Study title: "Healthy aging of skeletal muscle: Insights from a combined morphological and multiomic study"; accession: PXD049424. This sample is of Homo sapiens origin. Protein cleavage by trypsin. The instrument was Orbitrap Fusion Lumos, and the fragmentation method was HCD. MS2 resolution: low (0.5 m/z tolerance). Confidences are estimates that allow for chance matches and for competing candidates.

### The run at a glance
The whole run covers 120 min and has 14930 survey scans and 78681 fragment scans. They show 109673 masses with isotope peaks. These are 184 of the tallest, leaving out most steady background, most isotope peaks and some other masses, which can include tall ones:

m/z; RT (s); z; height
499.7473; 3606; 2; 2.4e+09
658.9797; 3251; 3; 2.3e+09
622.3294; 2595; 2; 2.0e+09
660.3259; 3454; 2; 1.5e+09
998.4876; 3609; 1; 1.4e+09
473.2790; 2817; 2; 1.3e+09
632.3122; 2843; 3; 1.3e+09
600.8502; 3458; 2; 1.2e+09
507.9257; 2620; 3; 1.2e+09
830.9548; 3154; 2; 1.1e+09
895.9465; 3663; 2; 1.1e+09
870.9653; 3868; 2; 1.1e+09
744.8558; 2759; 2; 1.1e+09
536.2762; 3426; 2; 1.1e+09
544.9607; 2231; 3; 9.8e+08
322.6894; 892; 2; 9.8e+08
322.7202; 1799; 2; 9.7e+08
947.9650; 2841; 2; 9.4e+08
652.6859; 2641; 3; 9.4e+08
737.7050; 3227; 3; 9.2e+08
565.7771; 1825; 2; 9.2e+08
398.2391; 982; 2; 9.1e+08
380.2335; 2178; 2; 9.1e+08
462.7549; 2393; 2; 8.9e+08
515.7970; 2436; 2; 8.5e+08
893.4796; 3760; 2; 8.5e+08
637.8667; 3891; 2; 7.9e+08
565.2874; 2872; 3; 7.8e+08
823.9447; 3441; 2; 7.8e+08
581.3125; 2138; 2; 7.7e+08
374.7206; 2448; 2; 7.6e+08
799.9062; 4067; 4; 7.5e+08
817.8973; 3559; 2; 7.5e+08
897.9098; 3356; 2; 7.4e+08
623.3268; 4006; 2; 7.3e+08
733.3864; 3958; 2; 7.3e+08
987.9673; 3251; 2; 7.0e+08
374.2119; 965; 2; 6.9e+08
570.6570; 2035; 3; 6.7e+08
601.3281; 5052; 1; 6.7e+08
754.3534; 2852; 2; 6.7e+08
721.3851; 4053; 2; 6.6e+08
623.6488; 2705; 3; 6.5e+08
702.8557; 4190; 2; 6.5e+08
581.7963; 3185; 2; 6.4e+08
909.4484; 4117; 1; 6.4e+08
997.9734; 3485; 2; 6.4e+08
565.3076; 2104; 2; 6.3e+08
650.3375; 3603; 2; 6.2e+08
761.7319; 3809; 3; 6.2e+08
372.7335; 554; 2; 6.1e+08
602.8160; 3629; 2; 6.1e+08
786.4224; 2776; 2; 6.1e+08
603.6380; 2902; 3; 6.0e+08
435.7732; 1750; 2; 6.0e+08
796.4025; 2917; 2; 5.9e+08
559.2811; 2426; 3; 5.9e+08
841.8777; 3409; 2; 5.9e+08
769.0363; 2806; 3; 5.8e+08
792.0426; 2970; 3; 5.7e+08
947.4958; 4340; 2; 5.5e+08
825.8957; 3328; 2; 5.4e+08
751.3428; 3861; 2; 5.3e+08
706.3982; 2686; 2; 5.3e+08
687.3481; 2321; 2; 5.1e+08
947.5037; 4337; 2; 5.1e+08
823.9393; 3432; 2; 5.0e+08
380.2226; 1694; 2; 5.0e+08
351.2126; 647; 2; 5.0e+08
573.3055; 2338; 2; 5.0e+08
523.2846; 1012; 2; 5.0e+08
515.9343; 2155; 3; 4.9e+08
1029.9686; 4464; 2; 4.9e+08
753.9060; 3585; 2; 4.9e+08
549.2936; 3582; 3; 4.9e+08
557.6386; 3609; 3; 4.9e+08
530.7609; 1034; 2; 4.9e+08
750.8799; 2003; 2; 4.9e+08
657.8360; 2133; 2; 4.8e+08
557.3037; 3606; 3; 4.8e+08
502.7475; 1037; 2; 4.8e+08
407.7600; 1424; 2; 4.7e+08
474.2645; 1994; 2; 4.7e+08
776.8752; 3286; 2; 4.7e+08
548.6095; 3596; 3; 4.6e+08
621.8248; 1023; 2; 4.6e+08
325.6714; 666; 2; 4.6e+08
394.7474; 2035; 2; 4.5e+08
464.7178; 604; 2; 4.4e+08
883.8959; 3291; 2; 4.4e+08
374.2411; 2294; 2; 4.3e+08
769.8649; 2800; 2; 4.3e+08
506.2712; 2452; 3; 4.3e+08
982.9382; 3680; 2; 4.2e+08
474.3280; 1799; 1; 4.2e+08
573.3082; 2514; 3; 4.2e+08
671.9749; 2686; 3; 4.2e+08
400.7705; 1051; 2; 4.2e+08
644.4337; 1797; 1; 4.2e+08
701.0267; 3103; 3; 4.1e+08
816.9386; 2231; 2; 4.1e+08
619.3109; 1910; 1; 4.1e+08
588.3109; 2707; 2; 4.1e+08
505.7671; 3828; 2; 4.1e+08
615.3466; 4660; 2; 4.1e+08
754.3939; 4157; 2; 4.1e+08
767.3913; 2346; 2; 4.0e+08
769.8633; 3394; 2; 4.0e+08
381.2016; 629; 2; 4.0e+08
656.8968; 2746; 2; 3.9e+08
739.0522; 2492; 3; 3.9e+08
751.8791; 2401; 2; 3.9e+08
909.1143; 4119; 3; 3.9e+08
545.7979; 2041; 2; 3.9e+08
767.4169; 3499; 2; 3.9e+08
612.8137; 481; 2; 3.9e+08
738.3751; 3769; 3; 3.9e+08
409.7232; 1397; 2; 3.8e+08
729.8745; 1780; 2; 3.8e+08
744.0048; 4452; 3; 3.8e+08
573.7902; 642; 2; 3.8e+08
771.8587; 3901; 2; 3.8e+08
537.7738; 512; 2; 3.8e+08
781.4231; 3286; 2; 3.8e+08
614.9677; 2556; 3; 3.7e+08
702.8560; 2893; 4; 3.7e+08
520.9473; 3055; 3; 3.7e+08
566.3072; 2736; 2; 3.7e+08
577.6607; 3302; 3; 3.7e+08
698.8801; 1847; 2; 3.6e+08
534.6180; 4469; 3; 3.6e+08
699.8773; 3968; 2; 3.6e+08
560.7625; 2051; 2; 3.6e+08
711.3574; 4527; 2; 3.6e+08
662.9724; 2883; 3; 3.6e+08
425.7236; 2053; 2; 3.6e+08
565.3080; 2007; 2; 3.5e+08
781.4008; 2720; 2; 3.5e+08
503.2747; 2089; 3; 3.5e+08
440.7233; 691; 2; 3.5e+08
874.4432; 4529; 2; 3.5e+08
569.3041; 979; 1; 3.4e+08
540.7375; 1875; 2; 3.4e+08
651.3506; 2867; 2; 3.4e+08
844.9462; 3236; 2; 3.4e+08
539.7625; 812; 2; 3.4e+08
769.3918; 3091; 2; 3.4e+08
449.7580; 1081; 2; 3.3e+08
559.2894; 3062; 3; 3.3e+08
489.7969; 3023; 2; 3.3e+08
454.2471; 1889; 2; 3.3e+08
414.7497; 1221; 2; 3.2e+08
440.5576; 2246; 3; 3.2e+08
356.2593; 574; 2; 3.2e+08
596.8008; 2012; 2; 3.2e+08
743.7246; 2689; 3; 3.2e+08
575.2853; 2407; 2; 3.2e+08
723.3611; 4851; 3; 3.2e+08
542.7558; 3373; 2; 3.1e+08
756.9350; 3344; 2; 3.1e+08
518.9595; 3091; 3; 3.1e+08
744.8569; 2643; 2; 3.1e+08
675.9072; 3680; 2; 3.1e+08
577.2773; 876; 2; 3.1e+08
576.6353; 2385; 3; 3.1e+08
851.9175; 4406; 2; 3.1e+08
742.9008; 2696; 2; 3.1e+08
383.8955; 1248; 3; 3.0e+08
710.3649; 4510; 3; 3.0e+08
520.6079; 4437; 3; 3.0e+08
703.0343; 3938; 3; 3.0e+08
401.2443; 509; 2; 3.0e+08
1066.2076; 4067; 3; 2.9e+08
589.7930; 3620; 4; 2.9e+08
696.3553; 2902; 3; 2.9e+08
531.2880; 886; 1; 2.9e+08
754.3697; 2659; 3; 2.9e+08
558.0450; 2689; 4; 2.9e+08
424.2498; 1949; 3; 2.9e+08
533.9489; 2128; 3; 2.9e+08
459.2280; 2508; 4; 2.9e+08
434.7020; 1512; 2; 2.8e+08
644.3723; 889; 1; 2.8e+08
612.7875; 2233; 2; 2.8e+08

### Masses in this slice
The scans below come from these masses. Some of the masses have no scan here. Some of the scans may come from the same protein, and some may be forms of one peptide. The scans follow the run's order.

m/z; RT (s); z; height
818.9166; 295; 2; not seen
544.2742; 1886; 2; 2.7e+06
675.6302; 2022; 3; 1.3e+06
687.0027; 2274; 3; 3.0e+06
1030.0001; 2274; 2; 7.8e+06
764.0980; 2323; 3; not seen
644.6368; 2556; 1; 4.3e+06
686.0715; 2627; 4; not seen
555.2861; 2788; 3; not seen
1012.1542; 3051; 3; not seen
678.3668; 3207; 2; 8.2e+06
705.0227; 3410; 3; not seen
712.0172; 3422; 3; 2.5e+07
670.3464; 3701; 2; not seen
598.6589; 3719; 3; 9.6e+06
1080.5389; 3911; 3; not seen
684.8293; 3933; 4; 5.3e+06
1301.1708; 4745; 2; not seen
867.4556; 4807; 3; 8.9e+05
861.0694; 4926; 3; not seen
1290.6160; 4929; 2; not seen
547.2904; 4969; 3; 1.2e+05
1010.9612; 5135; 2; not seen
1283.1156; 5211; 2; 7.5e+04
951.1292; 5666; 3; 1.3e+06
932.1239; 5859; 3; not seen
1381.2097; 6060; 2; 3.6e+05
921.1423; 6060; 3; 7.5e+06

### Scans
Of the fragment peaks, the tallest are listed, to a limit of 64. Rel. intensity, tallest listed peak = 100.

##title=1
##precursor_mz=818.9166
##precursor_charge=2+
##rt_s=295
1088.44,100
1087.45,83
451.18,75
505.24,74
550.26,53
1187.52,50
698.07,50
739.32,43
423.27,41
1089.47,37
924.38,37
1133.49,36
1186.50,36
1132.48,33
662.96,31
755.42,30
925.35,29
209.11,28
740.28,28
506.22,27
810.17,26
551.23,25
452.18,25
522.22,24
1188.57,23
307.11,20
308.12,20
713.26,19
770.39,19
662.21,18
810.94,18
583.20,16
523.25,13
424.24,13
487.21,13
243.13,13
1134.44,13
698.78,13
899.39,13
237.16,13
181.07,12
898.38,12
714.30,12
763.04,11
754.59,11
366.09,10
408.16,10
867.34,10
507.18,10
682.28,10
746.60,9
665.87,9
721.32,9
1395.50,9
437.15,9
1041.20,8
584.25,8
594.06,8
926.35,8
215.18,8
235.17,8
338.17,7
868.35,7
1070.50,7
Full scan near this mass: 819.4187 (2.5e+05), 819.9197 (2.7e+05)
Rank 1: IEAHVYGKPHPTC[Carbamidomethyl]K
Match probability: 99%
Fragment matches:
y9 1087.45
b4 451.18
y4 505.24
b5 550.26
y12(2+) 698.07
y6 739.32
y8 924.38
y10 1186.50
b10 1132.48
y4 13C 506.22
p-18(2+) 810.17
b5 13C 551.23
b4 13C 452.18
a5 522.22
y2 307.11
b6 713.26
b7 770.39
y11(2+) 662.21
y4-18 487.21
b2 243.13
b8 898.38
y3 408.16
y7 867.34
b12(2+) 665.87
y6-18 721.32
a2 215.18
y7 13C 868.35
y9-17 1070.50

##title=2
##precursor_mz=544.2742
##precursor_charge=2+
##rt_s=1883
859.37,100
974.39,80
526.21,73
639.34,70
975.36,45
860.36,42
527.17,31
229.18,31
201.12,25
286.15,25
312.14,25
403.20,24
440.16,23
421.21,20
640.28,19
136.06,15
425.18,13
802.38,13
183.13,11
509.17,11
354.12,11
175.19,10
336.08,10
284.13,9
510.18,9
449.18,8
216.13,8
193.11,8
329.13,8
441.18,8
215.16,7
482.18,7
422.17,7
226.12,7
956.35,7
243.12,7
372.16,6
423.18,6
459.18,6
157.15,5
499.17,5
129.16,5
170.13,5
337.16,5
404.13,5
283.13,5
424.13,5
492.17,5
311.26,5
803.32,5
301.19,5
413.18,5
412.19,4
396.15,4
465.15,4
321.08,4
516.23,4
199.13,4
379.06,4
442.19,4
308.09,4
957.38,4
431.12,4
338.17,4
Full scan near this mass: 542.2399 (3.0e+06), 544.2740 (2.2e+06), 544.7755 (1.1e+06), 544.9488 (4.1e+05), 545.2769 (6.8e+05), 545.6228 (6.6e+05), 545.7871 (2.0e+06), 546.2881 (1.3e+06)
Rank 1: IDGYITSYR
Match probability: 99%
Fragment matches:
y7 859.37
y8 974.39
y4 526.21
y5 639.34
y8 13C 975.36
y7 13C 860.36
y4 13C 527.17
b2 229.18
a2 201.12
b3 286.15
a4 or y7-18(2+) 421.21
y5 13C 640.28
Y immonium 136.06
y3 425.18
y6 802.38
y4-17 509.17
y1 175.19
b4 449.18
y8-18 956.35
y1-18 157.15
y6 13C 803.32
y2-17 321.08
b4-18 431.12
y2 338.17

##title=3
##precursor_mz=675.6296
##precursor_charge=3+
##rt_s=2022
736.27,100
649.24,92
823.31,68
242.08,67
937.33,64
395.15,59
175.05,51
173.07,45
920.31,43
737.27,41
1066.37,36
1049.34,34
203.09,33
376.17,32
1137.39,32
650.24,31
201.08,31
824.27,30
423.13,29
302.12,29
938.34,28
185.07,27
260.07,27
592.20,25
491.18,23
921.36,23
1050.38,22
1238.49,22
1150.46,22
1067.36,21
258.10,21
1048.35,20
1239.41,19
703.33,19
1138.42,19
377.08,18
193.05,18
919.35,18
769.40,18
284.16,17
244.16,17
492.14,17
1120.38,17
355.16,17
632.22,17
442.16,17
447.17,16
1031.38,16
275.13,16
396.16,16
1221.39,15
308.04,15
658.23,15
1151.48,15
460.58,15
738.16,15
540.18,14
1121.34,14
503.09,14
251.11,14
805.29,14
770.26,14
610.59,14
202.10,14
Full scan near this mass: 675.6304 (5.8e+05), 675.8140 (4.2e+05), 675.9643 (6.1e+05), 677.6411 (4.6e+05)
Rank 1: DSGYYSLTAENSSGTDTQK picked at isotope +1
Match probability: 98%
Fragment matches:
y7 736.27
y6 649.24
y8 823.31
b3-18 242.08
y9 937.33
a2 175.05
y7 13C 737.27
y10 1066.37
b2 203.09
y3 376.17
y11 1137.39
y6 13C 650.24
y8 13C 824.27
b4 423.13
y9 13C 938.34
b2-18 185.07
b3 260.07
y5 592.20
y4 491.18
y12 1238.49
y10 13C 1067.36
y2-17 258.10
y10-18 1048.35
y12 13C 1239.41
y11 13C 1138.42
y9-18 919.35
y11-17 1120.38
y6-17 632.22
y2 275.13
y11-17 13C 1121.34
y8-18 805.29

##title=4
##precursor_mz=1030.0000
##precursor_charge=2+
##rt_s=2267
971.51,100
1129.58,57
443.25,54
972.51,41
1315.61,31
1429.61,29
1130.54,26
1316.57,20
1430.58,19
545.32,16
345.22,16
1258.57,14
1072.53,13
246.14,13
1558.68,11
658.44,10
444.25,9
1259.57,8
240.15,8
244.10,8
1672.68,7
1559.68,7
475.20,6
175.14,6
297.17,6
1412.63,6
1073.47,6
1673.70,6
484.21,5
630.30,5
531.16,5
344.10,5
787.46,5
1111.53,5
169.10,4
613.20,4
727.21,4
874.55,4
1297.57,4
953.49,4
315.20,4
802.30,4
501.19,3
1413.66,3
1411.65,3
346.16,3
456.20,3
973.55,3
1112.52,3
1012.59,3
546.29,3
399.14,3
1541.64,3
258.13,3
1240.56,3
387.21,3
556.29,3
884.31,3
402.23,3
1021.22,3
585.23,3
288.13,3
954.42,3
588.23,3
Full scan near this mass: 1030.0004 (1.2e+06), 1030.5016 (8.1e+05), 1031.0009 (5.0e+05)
Rank 1: VSAENENGEGTPSEITVVAR
Match probability: 99%
Fragment matches:
y9 971.51
y11 1129.58
y9 13C 972.51
y13 1315.61
y14 1429.61
y11 13C 1130.54
y13 13C 1316.57
y14 13C 1430.58
y5 545.32
y3 345.22
y12 1258.57
y10 1072.53
y2 246.14
y15 1558.68
y6 or y13(2+) 658.44
y4 444.25
y12 13C 1259.57
b3-18 240.15
y16 1672.68
y15 13C 1559.68
y1 175.14
y14-17 1412.63
y10 13C 1073.47
y16 13C 1673.70
b5-17 484.21
b6 630.30
y7 787.46
y11-18 1111.53
b2-18 169.10
b6-17 613.20
b7-17 727.21
y8 874.55
y13-18 1297.57
y9-18 953.49
b5 501.19
y14-17 13C 1413.66
y14-18 1411.65
y5 13C 546.29
y15-17 1541.64
b3 258.13
y12-18 1240.56
b4 387.21
y11-18(2+) 556.29

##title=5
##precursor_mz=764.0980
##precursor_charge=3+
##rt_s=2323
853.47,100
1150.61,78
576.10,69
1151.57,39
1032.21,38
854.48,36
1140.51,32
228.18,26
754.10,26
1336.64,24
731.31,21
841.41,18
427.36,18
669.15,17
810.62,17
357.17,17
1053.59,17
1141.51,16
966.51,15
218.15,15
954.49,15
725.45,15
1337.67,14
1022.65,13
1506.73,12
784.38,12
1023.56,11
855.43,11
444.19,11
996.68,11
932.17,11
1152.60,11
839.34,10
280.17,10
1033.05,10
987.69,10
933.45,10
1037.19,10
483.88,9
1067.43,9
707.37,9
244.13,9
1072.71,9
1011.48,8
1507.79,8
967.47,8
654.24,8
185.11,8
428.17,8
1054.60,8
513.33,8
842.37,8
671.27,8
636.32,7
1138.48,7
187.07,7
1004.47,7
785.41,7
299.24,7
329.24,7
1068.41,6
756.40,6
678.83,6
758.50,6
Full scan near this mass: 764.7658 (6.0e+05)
Rank 1: VKAENEIGIGEPSLPSRPVVAK
Match probability: 99%
Fragment matches:
y8 853.47
y11 1150.61
y11(2+) 576.10
y11 13C 1151.57
y20(2+) 1032.21
y8 13C 854.48
b11 1140.51
b2 228.18
y15(2+) 754.10
y13 1336.64
y21(3+) 731.31
b8 841.41
y8(2+) or y12(3+) 427.36
y13(2+) 669.15
y16(2+) 810.62
y10 1053.59
b11 13C 1141.51
y9 966.51
y2 218.15
b9 954.49
y14(2+) 725.45
y13 13C 1337.67
y15 1506.73
b7 784.38
y19(2+) 996.68
y18(2+) 932.17
b19(2+) or y19-18(2+) 987.69
b20(2+) 1037.19
y9(2+) or y14(3+) 483.88
b21(2+) 1072.71
b10 1011.48
y15 13C 1507.79
y9 13C 967.47
y10 13C 1054.60
y5 513.33
b8 13C 842.37
b6 671.27
b7 13C 785.41
y7 756.40

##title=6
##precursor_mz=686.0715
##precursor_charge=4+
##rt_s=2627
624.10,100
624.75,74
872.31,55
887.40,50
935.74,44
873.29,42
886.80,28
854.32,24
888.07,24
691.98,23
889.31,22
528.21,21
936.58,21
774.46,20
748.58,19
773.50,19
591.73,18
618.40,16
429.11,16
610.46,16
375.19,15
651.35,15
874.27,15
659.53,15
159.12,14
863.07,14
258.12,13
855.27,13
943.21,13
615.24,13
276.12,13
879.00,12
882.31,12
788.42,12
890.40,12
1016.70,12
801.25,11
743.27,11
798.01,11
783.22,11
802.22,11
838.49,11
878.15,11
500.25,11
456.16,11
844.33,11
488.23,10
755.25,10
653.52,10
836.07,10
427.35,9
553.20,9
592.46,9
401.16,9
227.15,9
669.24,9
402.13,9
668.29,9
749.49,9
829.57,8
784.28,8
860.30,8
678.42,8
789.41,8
Rank 1: TSCHVSWAPPENDGGSQVTHYIVEK
Match probability: 99%
Fragment matches:
y17(3+) 624.10
b8 872.31
y16(2+) 887.40
y17(2+) 935.74
b8-18 854.32
b5 528.21
b4 429.11
y3 375.19
y5 651.35
y12(2+) 659.53
W immonium 159.12
y2-18 258.12
b8-18 13C 855.27
b6 615.24
y2 276.12
y6 788.42
b7 801.25
y15(2+) 838.49
a8 844.33
y4 488.23
b7(2+) or a4 401.16

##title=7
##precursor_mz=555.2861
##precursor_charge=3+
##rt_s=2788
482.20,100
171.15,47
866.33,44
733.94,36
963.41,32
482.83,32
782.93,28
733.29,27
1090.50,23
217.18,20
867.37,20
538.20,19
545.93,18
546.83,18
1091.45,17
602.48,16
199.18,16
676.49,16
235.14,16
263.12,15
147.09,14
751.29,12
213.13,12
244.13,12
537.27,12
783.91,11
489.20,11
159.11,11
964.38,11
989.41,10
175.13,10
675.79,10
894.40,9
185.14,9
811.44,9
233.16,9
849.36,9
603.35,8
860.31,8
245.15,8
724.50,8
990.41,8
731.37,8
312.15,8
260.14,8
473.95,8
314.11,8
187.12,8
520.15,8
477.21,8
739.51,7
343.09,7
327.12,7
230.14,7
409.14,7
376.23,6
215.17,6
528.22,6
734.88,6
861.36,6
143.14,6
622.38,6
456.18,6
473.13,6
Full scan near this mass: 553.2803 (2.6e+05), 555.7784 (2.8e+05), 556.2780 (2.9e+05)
Rank 1: VVDFLTEENKWQR
Match probability: 99%
Fragment matches:
a2 171.15
y12(2+) 782.93
y11(2+) 733.29
y8 1090.50
y8(2+) 545.93
y8 13C 1091.45
y9(2+) 602.48
b2 199.18
y3 489.20
W immonium 159.11
y7 989.41
y1 175.13
y10(2+) 675.79
y6 860.31
y11-18(2+) 724.50
y7 13C 990.41
y5 731.37
b3 314.11

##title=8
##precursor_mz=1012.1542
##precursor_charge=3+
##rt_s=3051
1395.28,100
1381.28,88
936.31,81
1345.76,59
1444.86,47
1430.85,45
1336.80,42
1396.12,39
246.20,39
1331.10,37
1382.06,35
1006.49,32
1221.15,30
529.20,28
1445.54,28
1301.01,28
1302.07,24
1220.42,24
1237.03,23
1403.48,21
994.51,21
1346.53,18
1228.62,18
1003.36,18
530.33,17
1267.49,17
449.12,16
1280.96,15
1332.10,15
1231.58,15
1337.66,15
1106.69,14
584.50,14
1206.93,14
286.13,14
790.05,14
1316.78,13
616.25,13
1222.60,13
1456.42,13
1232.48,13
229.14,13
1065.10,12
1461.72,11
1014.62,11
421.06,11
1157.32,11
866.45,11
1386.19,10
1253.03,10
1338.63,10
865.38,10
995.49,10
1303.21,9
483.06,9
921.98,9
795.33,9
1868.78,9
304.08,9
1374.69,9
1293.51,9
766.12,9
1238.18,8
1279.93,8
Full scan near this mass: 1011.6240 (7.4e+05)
Against scan 2, this peptide measures about 1946.91 Da heavier. Shared peaks include that scan's b2, b3 and b4.
Rank 1: IDGYITSYREEEQPADRWTEYSVVK
Match probability: 90%
Fragment matches:
b23(2+) 1395.28
y23(3+) 936.31
b22(2+) 1345.76
b24(2+) 1444.86
y2 246.20
p-18(3+) 1006.49
b20(2+) 1220.42
y20(2+) 1237.03
y23(2+) 1403.48
y8-17 994.51
b4 449.12
y9(2+) 584.50
b3 286.13
y13(2+) 790.05
b2 229.14
b23-18(2+) 1386.19
y8-17 13C 995.49

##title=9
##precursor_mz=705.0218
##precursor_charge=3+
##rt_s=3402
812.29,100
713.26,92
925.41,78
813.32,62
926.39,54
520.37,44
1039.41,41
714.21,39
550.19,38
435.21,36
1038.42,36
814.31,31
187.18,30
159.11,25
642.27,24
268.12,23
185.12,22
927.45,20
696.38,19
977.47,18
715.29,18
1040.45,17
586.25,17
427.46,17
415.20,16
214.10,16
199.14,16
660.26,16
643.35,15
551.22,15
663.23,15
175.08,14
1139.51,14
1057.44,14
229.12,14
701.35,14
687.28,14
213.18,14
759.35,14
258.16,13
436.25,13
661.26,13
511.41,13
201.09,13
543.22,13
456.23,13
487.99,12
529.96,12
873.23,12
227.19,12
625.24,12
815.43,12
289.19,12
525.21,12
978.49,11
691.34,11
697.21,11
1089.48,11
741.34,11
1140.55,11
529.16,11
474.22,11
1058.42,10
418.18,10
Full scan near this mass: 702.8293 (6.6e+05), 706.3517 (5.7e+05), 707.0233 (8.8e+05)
Rank 1: VSVESSAVNTTLIVYDC[Carbamidomethyl]QK
Match probability: 99%
Fragment matches:
y6 812.29
y5 713.26
y7 925.41
y6 13C 813.32
y7 13C 926.39
y5 13C 714.21
y4 550.19
y3 435.21
y8 1038.42
b2 187.18
a2 159.11
b7-18 or b13-18(2+) 642.27
b3-18 268.12
b4 415.20
b7 660.26
y4 13C 551.22
y9 1139.51
b14(2+) 701.35
b8 759.35
a3 or y2-17 258.16
y3 13C 436.25
b10(2+) 487.99
b8-18 741.34
y9 13C 1140.55
a5 474.22
y3-17 418.18

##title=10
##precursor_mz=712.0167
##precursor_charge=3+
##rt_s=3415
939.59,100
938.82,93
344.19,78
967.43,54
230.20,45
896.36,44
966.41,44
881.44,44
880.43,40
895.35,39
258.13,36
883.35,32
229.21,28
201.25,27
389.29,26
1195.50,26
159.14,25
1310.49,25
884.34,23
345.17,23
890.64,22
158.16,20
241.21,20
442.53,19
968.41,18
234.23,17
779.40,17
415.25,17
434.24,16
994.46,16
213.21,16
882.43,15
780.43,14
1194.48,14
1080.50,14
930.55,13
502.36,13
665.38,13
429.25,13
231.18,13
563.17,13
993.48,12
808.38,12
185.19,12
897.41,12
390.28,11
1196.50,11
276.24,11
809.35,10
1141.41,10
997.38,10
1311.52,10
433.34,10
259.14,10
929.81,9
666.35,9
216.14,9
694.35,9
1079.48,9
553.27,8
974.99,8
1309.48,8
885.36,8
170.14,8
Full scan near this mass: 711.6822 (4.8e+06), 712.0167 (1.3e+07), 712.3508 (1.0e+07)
Rank 1: WAPPKDDGGSEITN[Deamidated]YILEK
Match probability: 80%
Fragment matches:
y17(2+) 938.82
a2 230.20
y7 881.44
b2 258.13
y3 389.29
W immonium 159.14
y16(2+) 890.64
b4-18 or b8(2+) 434.24
y8 or b18(2+) 994.46
y7 13C 882.43
y4 502.36
y5 665.38
b10-18 993.48
y2 276.24
b17(2+) or y17-18(2+) 929.81

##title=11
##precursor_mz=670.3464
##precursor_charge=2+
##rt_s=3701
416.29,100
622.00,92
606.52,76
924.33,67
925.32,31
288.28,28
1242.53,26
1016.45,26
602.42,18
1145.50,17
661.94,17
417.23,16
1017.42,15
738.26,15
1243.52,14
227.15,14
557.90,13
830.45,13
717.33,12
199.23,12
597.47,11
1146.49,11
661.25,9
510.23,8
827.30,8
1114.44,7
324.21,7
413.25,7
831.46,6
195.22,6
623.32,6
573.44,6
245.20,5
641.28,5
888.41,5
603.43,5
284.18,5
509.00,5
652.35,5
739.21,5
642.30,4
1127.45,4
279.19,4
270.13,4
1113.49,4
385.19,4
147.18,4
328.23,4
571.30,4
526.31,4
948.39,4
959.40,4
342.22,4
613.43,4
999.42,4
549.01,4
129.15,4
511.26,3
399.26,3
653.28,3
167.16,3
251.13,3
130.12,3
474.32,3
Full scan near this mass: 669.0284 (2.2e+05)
Rank 1: PPEGELDADLRK
Match probability: 99%
Fragment matches:
y3 416.29
y11(2+) 622.00
b9 924.33
b9 13C 925.32
y11 1242.53
y9 1016.45
y5 602.42
y10 1145.50
y3 13C 417.23
y9 13C 1017.42
b7 738.26
y11 13C 1243.52
y7 830.45
y6 717.33
b11(2+) 597.47
y10 13C 1146.49
p-18(2+) 661.25
b5 510.23
b3 324.21
y7 13C 831.46
b6 623.32
y5 13C 603.43
b7 13C 739.21
y10-18 1127.45
y1 147.18
y8 959.40
y9-17 999.42
b5 13C 511.26
y3-17 399.26
a2 167.16

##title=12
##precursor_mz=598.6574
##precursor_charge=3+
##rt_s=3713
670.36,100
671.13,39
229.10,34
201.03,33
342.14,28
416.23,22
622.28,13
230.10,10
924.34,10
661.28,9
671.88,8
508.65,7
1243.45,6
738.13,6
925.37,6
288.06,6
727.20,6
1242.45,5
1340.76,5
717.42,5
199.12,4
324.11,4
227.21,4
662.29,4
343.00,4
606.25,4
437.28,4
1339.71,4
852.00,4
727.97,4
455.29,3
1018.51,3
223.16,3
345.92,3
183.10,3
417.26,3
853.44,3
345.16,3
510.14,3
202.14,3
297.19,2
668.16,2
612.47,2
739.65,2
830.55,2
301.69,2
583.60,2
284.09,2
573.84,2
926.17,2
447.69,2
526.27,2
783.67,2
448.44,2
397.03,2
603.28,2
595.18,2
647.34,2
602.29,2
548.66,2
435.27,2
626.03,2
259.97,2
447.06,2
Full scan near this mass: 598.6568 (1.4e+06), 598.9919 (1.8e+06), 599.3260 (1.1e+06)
Compared with scan 11, the neutral mass is about 454.27 Da heavier. The peaks in common include scan 11's y3, y5, y6, y7 and y11(2+).
Rank 1: DILIPPEGELDADLRK
Match probability: 99%
Fragment matches:
y12(2+) 670.36
b2 229.10
a2 201.03
b3 342.14
y3 416.23
y11(2+) 622.28
y12-18(2+) 661.28
y9(2+) 508.65
y6 717.42
b3-18 324.11
b4-18 437.28
y12 1339.71
b4 455.29
y3 13C 417.26
y7 830.55
y5(2+) 301.69
y5 602.29

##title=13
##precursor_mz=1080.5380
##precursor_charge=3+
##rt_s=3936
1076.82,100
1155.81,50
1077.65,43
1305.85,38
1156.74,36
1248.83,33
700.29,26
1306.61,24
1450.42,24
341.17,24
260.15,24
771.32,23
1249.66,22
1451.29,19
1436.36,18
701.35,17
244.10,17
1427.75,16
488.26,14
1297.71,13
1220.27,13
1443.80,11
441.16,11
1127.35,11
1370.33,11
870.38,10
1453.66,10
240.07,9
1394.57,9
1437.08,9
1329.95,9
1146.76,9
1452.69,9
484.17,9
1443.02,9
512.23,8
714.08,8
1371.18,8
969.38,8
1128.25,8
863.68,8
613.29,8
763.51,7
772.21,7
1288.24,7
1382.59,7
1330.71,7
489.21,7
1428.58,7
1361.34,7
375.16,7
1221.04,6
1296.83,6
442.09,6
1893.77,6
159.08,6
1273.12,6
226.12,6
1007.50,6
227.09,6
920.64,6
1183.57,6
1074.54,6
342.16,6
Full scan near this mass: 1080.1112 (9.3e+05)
Rank 1: VSAENENGEGTPSEITVVARDDVVAPDLDLK
Match probability: 99%
Fragment matches:
y20(2+) 1076.82
y22(2+) 1155.81
y25(2+) 1305.85
y24(2+) 1248.83
y6 700.29
y2 260.15
y7 771.32
y4 488.26
y23(2+) 1220.27
y21(2+) or b22-18(2+) 1127.35
y26(2+) 1370.33
y8 870.38
b3-18 240.07
y22-18(2+) 1146.76
b5-17 484.17
y13(2+) 714.08
y9 or b10-18 969.38
y16(2+) 863.68
b6-17 613.29
y14(2+) 763.51
y7 13C 772.21
y26-18(2+) 1361.34
y3 375.16
y25-18(2+) 1296.83
a2 159.08
p-18(3+) 1074.54

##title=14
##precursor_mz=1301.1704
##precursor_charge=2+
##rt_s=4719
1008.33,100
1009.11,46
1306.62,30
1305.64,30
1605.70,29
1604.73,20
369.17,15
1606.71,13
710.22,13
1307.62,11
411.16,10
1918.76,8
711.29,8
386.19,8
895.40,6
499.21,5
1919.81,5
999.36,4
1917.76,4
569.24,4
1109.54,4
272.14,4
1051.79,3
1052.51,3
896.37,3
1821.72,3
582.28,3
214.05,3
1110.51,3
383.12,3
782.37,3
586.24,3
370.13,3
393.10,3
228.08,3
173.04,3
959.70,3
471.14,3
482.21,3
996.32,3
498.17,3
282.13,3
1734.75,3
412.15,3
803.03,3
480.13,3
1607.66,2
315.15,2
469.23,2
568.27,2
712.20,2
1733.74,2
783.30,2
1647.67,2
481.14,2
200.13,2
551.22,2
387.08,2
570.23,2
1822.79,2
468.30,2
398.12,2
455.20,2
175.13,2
Rank 1: TAVNISPPSEPSDPVTILAEN[Deamidated]VPPR
Match probability: 30%
Lower-ranked matches: TAVNISPPSEPSDPVTILAENVPPR picked at isotope +1 (10%)
The 1 Da shift has two readings: isotope or deamidation.
Fragment matches (top candidate):
y19(2+) 1008.33
y12 1306.62
y15 1605.70
y3 or b4-17 369.17
y15 13C 1606.71
y12 13C 1307.62
y18 1918.76
b4 386.19
b5 499.21
y18 13C 1919.81
b6-17 569.24
y17 1821.72
b6 586.24
b2 173.04
a5 471.14
b5-17 482.21
b10 996.32
y16 1734.75
b6-18 568.27
b4 13C 387.08
b6-17 13C 570.23
y17 13C 1822.79
y4 468.30
y1 175.13

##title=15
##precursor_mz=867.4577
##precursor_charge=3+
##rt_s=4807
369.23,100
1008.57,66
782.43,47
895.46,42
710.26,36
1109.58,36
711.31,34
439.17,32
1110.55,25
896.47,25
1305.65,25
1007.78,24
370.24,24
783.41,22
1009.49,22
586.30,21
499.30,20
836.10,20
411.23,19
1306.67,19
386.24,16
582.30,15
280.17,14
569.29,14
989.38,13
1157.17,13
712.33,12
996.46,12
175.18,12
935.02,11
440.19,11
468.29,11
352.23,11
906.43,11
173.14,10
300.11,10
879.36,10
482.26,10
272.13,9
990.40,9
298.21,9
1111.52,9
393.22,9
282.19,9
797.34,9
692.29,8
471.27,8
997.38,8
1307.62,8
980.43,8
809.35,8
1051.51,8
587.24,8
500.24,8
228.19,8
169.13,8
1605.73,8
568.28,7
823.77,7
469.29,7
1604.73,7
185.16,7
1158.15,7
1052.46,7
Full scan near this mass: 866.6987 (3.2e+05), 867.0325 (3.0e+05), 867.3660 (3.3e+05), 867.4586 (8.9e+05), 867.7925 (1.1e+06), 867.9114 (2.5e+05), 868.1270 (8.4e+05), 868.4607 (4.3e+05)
Rank 1: TAVNISPPSEPSDPVTILAENVPPR
Match probability: 99%
Fragment matches:
y3 369.23
y9 1008.57
y7 782.43
y8 895.46
y10 1109.58
y10 13C 1110.55
y8 13C 896.47
y12 1305.65
y3 13C 370.24
y7 13C 783.41
y9 13C 1009.49
b6 586.30
b5 499.30
y12 13C 1306.67
b4 386.24
y5 582.30
b6-17 569.29
b10 996.46
y1 175.18
y4 468.29
y3-17 352.23
b2 173.14
b5-17 482.26
y2 or b3 272.13
b16(2+) 797.34
a5 471.27
b10 13C 997.38
y20(2+) 1051.51
b6 13C 587.24
b5 13C 500.24
y15 13C 1605.73
b6-18 568.28
y15 1604.73
y3(2+) 185.16

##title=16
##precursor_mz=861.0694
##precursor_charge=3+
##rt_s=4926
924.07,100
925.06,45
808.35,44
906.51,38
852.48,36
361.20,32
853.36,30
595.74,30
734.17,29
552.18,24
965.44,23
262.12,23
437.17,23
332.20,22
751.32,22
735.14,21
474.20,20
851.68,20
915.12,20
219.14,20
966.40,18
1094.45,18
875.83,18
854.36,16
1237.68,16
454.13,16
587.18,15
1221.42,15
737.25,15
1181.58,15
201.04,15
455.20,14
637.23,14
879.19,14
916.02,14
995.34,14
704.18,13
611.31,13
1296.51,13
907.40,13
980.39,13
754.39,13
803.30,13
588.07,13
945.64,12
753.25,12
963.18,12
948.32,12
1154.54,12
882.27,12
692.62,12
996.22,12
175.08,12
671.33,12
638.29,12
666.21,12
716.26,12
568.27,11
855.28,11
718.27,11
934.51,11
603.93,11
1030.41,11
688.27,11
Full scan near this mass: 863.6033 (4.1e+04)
Rank 1: AM[Oxidation]LSWEPPLEDGGSEITNYIVDK picked at isotope +1
Match probability: 30%
Fragment matches:
y17(2+) 924.07
b15(2+) 808.35
b17-18(2+) 906.51
y7 852.48
y3 361.20
b6 734.17
y8 965.44
y2 262.12
b3 332.20
y6 751.32
y4 474.20
b2 219.14
y8 13C 966.40
y9 1094.45
y16(2+) 875.83
b5-18 587.18
y10 or y21(2+) 1181.58
b2-18 201.04
y5 637.23
b6-18 716.26

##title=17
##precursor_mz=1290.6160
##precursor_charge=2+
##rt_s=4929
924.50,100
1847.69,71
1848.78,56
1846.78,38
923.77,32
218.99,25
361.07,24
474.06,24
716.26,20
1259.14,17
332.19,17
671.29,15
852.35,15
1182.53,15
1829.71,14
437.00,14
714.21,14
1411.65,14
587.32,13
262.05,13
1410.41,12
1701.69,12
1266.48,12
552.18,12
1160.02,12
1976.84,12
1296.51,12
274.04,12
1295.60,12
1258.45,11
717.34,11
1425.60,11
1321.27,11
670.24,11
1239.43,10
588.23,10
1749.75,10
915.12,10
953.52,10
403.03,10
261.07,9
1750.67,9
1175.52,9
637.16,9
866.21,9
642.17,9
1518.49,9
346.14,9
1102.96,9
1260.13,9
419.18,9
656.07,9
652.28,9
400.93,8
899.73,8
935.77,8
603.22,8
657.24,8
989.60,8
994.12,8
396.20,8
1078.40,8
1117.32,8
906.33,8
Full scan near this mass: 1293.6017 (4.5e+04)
Rank 1: AM[Oxidation]LSWEPPLEDGGSEITNYIVDK
Match probability: 99%
Fragment matches:
y17 1846.78
y17(2+) 923.77
b2 218.99
y3 361.07
y4 474.06
b6-18 716.26
b3 332.19
y7 852.35
b17 1829.71
y2 262.05
y12 13C 1296.51
y12 1295.60
b6-18 13C 717.34
y16 1749.75
y16 13C 1750.67
y5 637.16
b4 419.18

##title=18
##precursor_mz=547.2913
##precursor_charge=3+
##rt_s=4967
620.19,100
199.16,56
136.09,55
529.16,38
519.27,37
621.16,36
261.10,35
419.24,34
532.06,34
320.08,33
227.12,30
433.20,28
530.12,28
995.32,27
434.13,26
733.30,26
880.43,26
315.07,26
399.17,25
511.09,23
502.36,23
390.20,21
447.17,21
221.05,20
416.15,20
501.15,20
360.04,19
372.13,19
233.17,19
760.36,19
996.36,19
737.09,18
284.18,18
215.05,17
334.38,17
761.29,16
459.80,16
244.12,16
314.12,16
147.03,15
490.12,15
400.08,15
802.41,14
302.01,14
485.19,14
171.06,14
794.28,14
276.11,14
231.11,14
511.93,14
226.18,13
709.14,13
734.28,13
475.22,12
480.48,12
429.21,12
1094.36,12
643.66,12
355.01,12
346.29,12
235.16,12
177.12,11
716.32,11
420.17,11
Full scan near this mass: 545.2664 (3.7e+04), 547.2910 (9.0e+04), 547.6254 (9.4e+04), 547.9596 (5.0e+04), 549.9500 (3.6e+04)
Rank 1: IIGYVVDFLTEENK
Match probability: 99%
Fragment matches:
y5 620.19
a2 199.16
Y immonium 136.09
y4 519.27
y5 13C 621.16
y2 261.10
a4 419.24
b2 227.12
y6 733.30
y7 880.43
b9(2+) 511.09
y3 390.20
b4 447.17
y4-18 501.15
b7 760.36
b3 284.18
y2-17 244.12
y1 147.03
y6 13C 734.28
b4-18 429.21
y6-17 716.32

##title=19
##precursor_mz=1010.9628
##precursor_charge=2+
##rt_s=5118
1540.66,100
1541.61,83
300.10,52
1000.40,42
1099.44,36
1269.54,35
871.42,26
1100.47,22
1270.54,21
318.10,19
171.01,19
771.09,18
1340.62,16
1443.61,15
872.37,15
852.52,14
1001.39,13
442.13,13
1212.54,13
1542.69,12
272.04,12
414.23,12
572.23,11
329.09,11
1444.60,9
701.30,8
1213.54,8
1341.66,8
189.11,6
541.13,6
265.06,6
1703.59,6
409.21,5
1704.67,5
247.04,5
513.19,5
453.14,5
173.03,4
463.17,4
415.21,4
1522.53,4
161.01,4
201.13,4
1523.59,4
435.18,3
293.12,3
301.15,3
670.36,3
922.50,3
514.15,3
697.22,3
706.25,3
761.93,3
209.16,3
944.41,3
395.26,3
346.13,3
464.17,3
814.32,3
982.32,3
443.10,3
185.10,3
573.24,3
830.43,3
Rank 1: STEYPCAGLVEGLEYSFR
Match probability: 90%
Fragment matches:
y14 1540.66
y14 13C 1541.61
b3-18 300.10
y8 1000.40
y9 1099.44
y11 1269.54
y7 871.42
y9 13C 1100.47
y11 13C 1270.54
b3 318.10
b2-18 171.01
y14(2+) 771.09
y12 1340.62
y13 1443.61
y7 13C 872.37
y15(2+) 852.52
y8 13C 1001.39
y10 1212.54
y4 572.23
y13 13C 1444.60
y5 701.30
y10 13C 1213.54
y12 13C 1341.66
b2 189.11
y15 1703.59
y3 409.21
y15 13C 1704.67
a4 453.14
b4-18 463.17
a2 161.01
b9 922.50
y14-18(2+) 761.93
y6 814.32
y8-18 982.32
y4 13C 573.24

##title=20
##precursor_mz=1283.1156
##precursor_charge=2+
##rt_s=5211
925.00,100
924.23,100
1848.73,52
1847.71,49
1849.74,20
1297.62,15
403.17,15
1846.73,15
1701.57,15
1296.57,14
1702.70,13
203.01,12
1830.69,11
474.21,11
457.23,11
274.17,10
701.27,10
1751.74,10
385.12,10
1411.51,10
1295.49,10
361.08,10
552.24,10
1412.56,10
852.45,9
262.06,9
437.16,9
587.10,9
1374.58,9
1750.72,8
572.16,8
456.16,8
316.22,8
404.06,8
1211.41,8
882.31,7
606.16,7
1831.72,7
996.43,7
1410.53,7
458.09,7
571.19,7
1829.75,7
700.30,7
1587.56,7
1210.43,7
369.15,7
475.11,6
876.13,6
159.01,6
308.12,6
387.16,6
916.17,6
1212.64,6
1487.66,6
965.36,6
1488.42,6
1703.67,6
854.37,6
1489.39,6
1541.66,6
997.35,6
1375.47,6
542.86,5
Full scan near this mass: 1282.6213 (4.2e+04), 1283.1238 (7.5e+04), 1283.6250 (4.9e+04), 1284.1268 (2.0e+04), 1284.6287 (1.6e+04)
Rank 1: AMLSWEPPLEDGGSEITNYIVDK picked at isotope +1
Match probability: 50%
Lower-ranked matches: AMLSWEPPLEDGGSEITN[Deamidated]YIVDK (5%)
The 1 Da shift has two readings: isotope or deamidation.
Fragment matches (top candidate):
y17(2+) 924.23
b4 403.17
y17 1846.73
b2 203.01
y4 474.21
y4-17 457.23
b6-17 701.27
b4-18 385.12
y12 1295.49
y3 361.08
y7 852.45
y2 262.06
b5-17 572.16
y4-18 456.16
b3 316.22
y13 1410.53
b5-18 571.19
y17-17 1829.75
b6-18 700.30
W immonium 159.01
y8 965.36

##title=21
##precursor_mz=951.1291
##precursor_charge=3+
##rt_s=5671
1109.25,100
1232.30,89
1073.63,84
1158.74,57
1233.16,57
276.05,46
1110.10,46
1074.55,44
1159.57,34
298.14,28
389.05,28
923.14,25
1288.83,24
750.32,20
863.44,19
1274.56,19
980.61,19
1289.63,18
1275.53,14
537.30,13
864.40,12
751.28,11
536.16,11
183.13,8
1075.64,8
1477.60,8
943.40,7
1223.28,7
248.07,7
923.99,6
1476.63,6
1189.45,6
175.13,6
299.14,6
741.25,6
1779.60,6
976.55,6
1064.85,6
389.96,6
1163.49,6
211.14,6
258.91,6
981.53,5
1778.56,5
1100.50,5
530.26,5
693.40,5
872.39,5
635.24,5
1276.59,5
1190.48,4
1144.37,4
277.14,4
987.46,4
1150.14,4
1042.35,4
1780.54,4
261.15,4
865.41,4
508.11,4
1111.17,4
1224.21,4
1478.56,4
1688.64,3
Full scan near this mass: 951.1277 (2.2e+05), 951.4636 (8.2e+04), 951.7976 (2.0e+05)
Rank 1: DC[Carbamidomethyl]IFVAWDRPDSDGGSPIIGYLIER
Match probability: 99%
Fragment matches:
y20(2+) 1109.25
y22(2+) 1232.30
y9 1073.63
y21(2+) 1158.74
b2 276.05
y9 13C 1074.55
b3 389.05
y17(2+) 923.14
y23(2+) 1288.83
y6 750.32
y7 863.44
y12 or b23(2+) 1274.56
y18(2+) 980.61
y9(2+) 537.30
y6 13C 751.28
b4 536.16
a2 248.07
y14 1476.63
y1 175.13
b16 13C 1779.60
y8 976.55
b3 13C 389.96
b9 1163.49
b16 1778.56
y4 530.26
y5 693.40
b5 635.24

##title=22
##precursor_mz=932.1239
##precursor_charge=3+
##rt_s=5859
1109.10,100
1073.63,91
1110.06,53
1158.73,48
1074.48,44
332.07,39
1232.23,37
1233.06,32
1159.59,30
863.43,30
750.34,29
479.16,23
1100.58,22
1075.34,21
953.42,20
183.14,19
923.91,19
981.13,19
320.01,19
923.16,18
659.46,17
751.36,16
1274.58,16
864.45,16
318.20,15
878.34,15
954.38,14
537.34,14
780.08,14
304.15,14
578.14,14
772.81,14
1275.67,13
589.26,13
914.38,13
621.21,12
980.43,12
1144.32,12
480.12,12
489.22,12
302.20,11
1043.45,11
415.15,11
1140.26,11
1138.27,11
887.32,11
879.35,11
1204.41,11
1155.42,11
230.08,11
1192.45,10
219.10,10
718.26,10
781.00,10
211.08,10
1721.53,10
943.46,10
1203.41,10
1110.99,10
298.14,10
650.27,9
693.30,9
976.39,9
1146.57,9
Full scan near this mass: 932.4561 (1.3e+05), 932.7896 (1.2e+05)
Against scan 21, the neutral mass is about 57.02 Da lighter. Recurring here: scan 21's y7, y8, y9(2+), y17(2+), y18(2+), y20(2+), y21(2+) and y22(2+). Moved by the same mass: that scan's b2 to 219.10, b3 to 332.07, b4 to 479.16, b5 to 578.14, b16 to 1721.53.
Rank 1: DCIFVAWDRPDSDGGSPIIGYLIER
Match probability: 99%
Fragment matches:
y20(2+) 1109.10
y9 or y19(2+) 1073.63
y21(2+) 1158.73
b3 332.07
y22(2+) 1232.23
y7 863.43
y6 750.34
b4 479.16
y17(2+) 923.16
y6 13C 751.36
y12 1274.58
y7 13C 864.45
y9(2+) 537.34
y2 304.15
b5 578.14
y21(3+) 772.81
y12 13C 1275.67
a6 621.21
y18(2+) 980.43
b2 219.10
b16 1721.53
b10 1203.41
y5 693.30
y8 976.39

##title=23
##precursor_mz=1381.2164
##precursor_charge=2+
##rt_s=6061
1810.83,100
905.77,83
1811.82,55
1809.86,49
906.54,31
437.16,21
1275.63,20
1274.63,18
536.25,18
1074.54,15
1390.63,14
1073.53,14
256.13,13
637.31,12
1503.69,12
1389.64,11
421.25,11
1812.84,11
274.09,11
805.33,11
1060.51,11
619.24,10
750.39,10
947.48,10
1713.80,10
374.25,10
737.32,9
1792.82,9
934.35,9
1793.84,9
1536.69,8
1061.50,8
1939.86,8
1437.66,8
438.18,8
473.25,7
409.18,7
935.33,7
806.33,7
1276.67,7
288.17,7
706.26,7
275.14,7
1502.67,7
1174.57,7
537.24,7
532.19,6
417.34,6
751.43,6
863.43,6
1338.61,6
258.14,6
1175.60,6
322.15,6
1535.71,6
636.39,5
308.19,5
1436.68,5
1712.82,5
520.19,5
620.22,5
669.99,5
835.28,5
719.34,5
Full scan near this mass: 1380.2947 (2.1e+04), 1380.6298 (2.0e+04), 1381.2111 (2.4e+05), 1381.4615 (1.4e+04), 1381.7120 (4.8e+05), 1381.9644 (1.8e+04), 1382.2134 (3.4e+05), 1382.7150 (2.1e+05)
Rank 1: DSAYVTWEPPIIDGGSPIINYVVQK
Match probability: 90%
Fragment matches:
y17(2+) 905.77
y17 1809.86
b4 437.16
y12 1274.63
b5 536.25
y9 1073.53
b3-18 256.13
b6 637.31
y13 1389.64
b3 274.09
b7-18 805.33
b6-18 or y5-17 619.24
y6 750.39
y3 374.25
y17-17 1792.82
b8-18 934.35
y17-17 13C 1793.84
b4 13C 438.18
y4 473.25
a4 409.18
b7-18 13C 806.33
y14 1502.67
b5 13C 537.24
y6 13C 751.43
y7 863.43
y2-17 258.14
y5 636.39
y16 1712.82

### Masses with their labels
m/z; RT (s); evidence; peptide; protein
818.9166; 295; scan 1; IEAHVYGKPHPTC[Carbamidomethyl]K; TTN
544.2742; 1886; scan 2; IDGYITSYR; TTN
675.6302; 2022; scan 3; DSGYYSLTAENSSGTDTQK picked at isotope +1; TTN
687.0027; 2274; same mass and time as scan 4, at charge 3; VSAENENGEGTPSEITVVAR; TTN
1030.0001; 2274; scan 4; VSAENENGEGTPSEITVVAR; TTN
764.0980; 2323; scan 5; VKAENEIGIGEPSLPSRPVVAK; TTN
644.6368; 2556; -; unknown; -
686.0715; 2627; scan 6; TSCHVSWAPPENDGGSQVTHYIVEK; TTN
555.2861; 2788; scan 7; VVDFLTEENKWQR; TTN
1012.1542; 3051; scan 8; IDGYITSYREEEQPADRWTEYSVVK; TTN
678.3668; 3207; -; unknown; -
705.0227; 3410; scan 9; VSVESSAVNTTLIVYDC[Carbamidomethyl]QK; TTN
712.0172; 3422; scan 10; WAPPKDDGGSEITN[Deamidated]YILEK (uncertain); TTN, if the peptide is right
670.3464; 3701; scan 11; PPEGELDADLRK; TTN
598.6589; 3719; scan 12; DILIPPEGELDADLRK; TTN
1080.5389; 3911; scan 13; VSAENENGEGTPSEITVVARDDVVAPDLDLK; TTN
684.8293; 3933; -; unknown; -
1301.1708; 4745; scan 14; TAVNISPPSEPSDPVTILAEN[Deamidated]VPPR (only a guess); TTN, if the peptide is right
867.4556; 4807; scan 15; TAVNISPPSEPSDPVTILAENVPPR; TTN
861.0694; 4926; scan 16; AM[Oxidation]LSWEPPLEDGGSEITNYIVDK picked at isotope +1 (only a guess); TTN, if the peptide is right
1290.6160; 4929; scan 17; AM[Oxidation]LSWEPPLEDGGSEITNYIVDK; TTN
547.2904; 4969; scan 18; IIGYVVDFLTEENK; TTN
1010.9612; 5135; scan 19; STEYPCAGLVEGLEYSFR; TTN
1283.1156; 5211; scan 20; AMLSWEPPLEDGGSEITNYIVDK picked at isotope +1 (only a guess); TTN, if the peptide is right
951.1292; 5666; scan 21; DC[Carbamidomethyl]IFVAWDRPDSDGGSPIIGYLIER; TTN
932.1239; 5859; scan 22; DCIFVAWDRPDSDGGSPIIGYLIER; TTN
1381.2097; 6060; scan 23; DSAYVTWEPPIIDGGSPIINYVVQK; TTN
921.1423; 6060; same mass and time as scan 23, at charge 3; DSAYVTWEPPIIDGGSPIINYVVQK; TTN

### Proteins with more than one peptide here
- Scans 1, 2, 3, 4, 5, 6, 7, 8, 9, 11, 12, 13, 15, 17, 18, 19, 21, 22 and 23: 18 peptides of Titin (TTN, Q8WZ42). These scans cover residues 19397-19418, 19640-19664, 19757-19781, 19845-19858, 19892-19910, 20033-20057, 20075-20092, 20197-20221, 20332-20354, 20613-20628, 20728-20752, 20842-20858, 20882-20912 and 20956-20974 of its 34350 residues. Scans 10, 14, 16 and 20 may belong here too.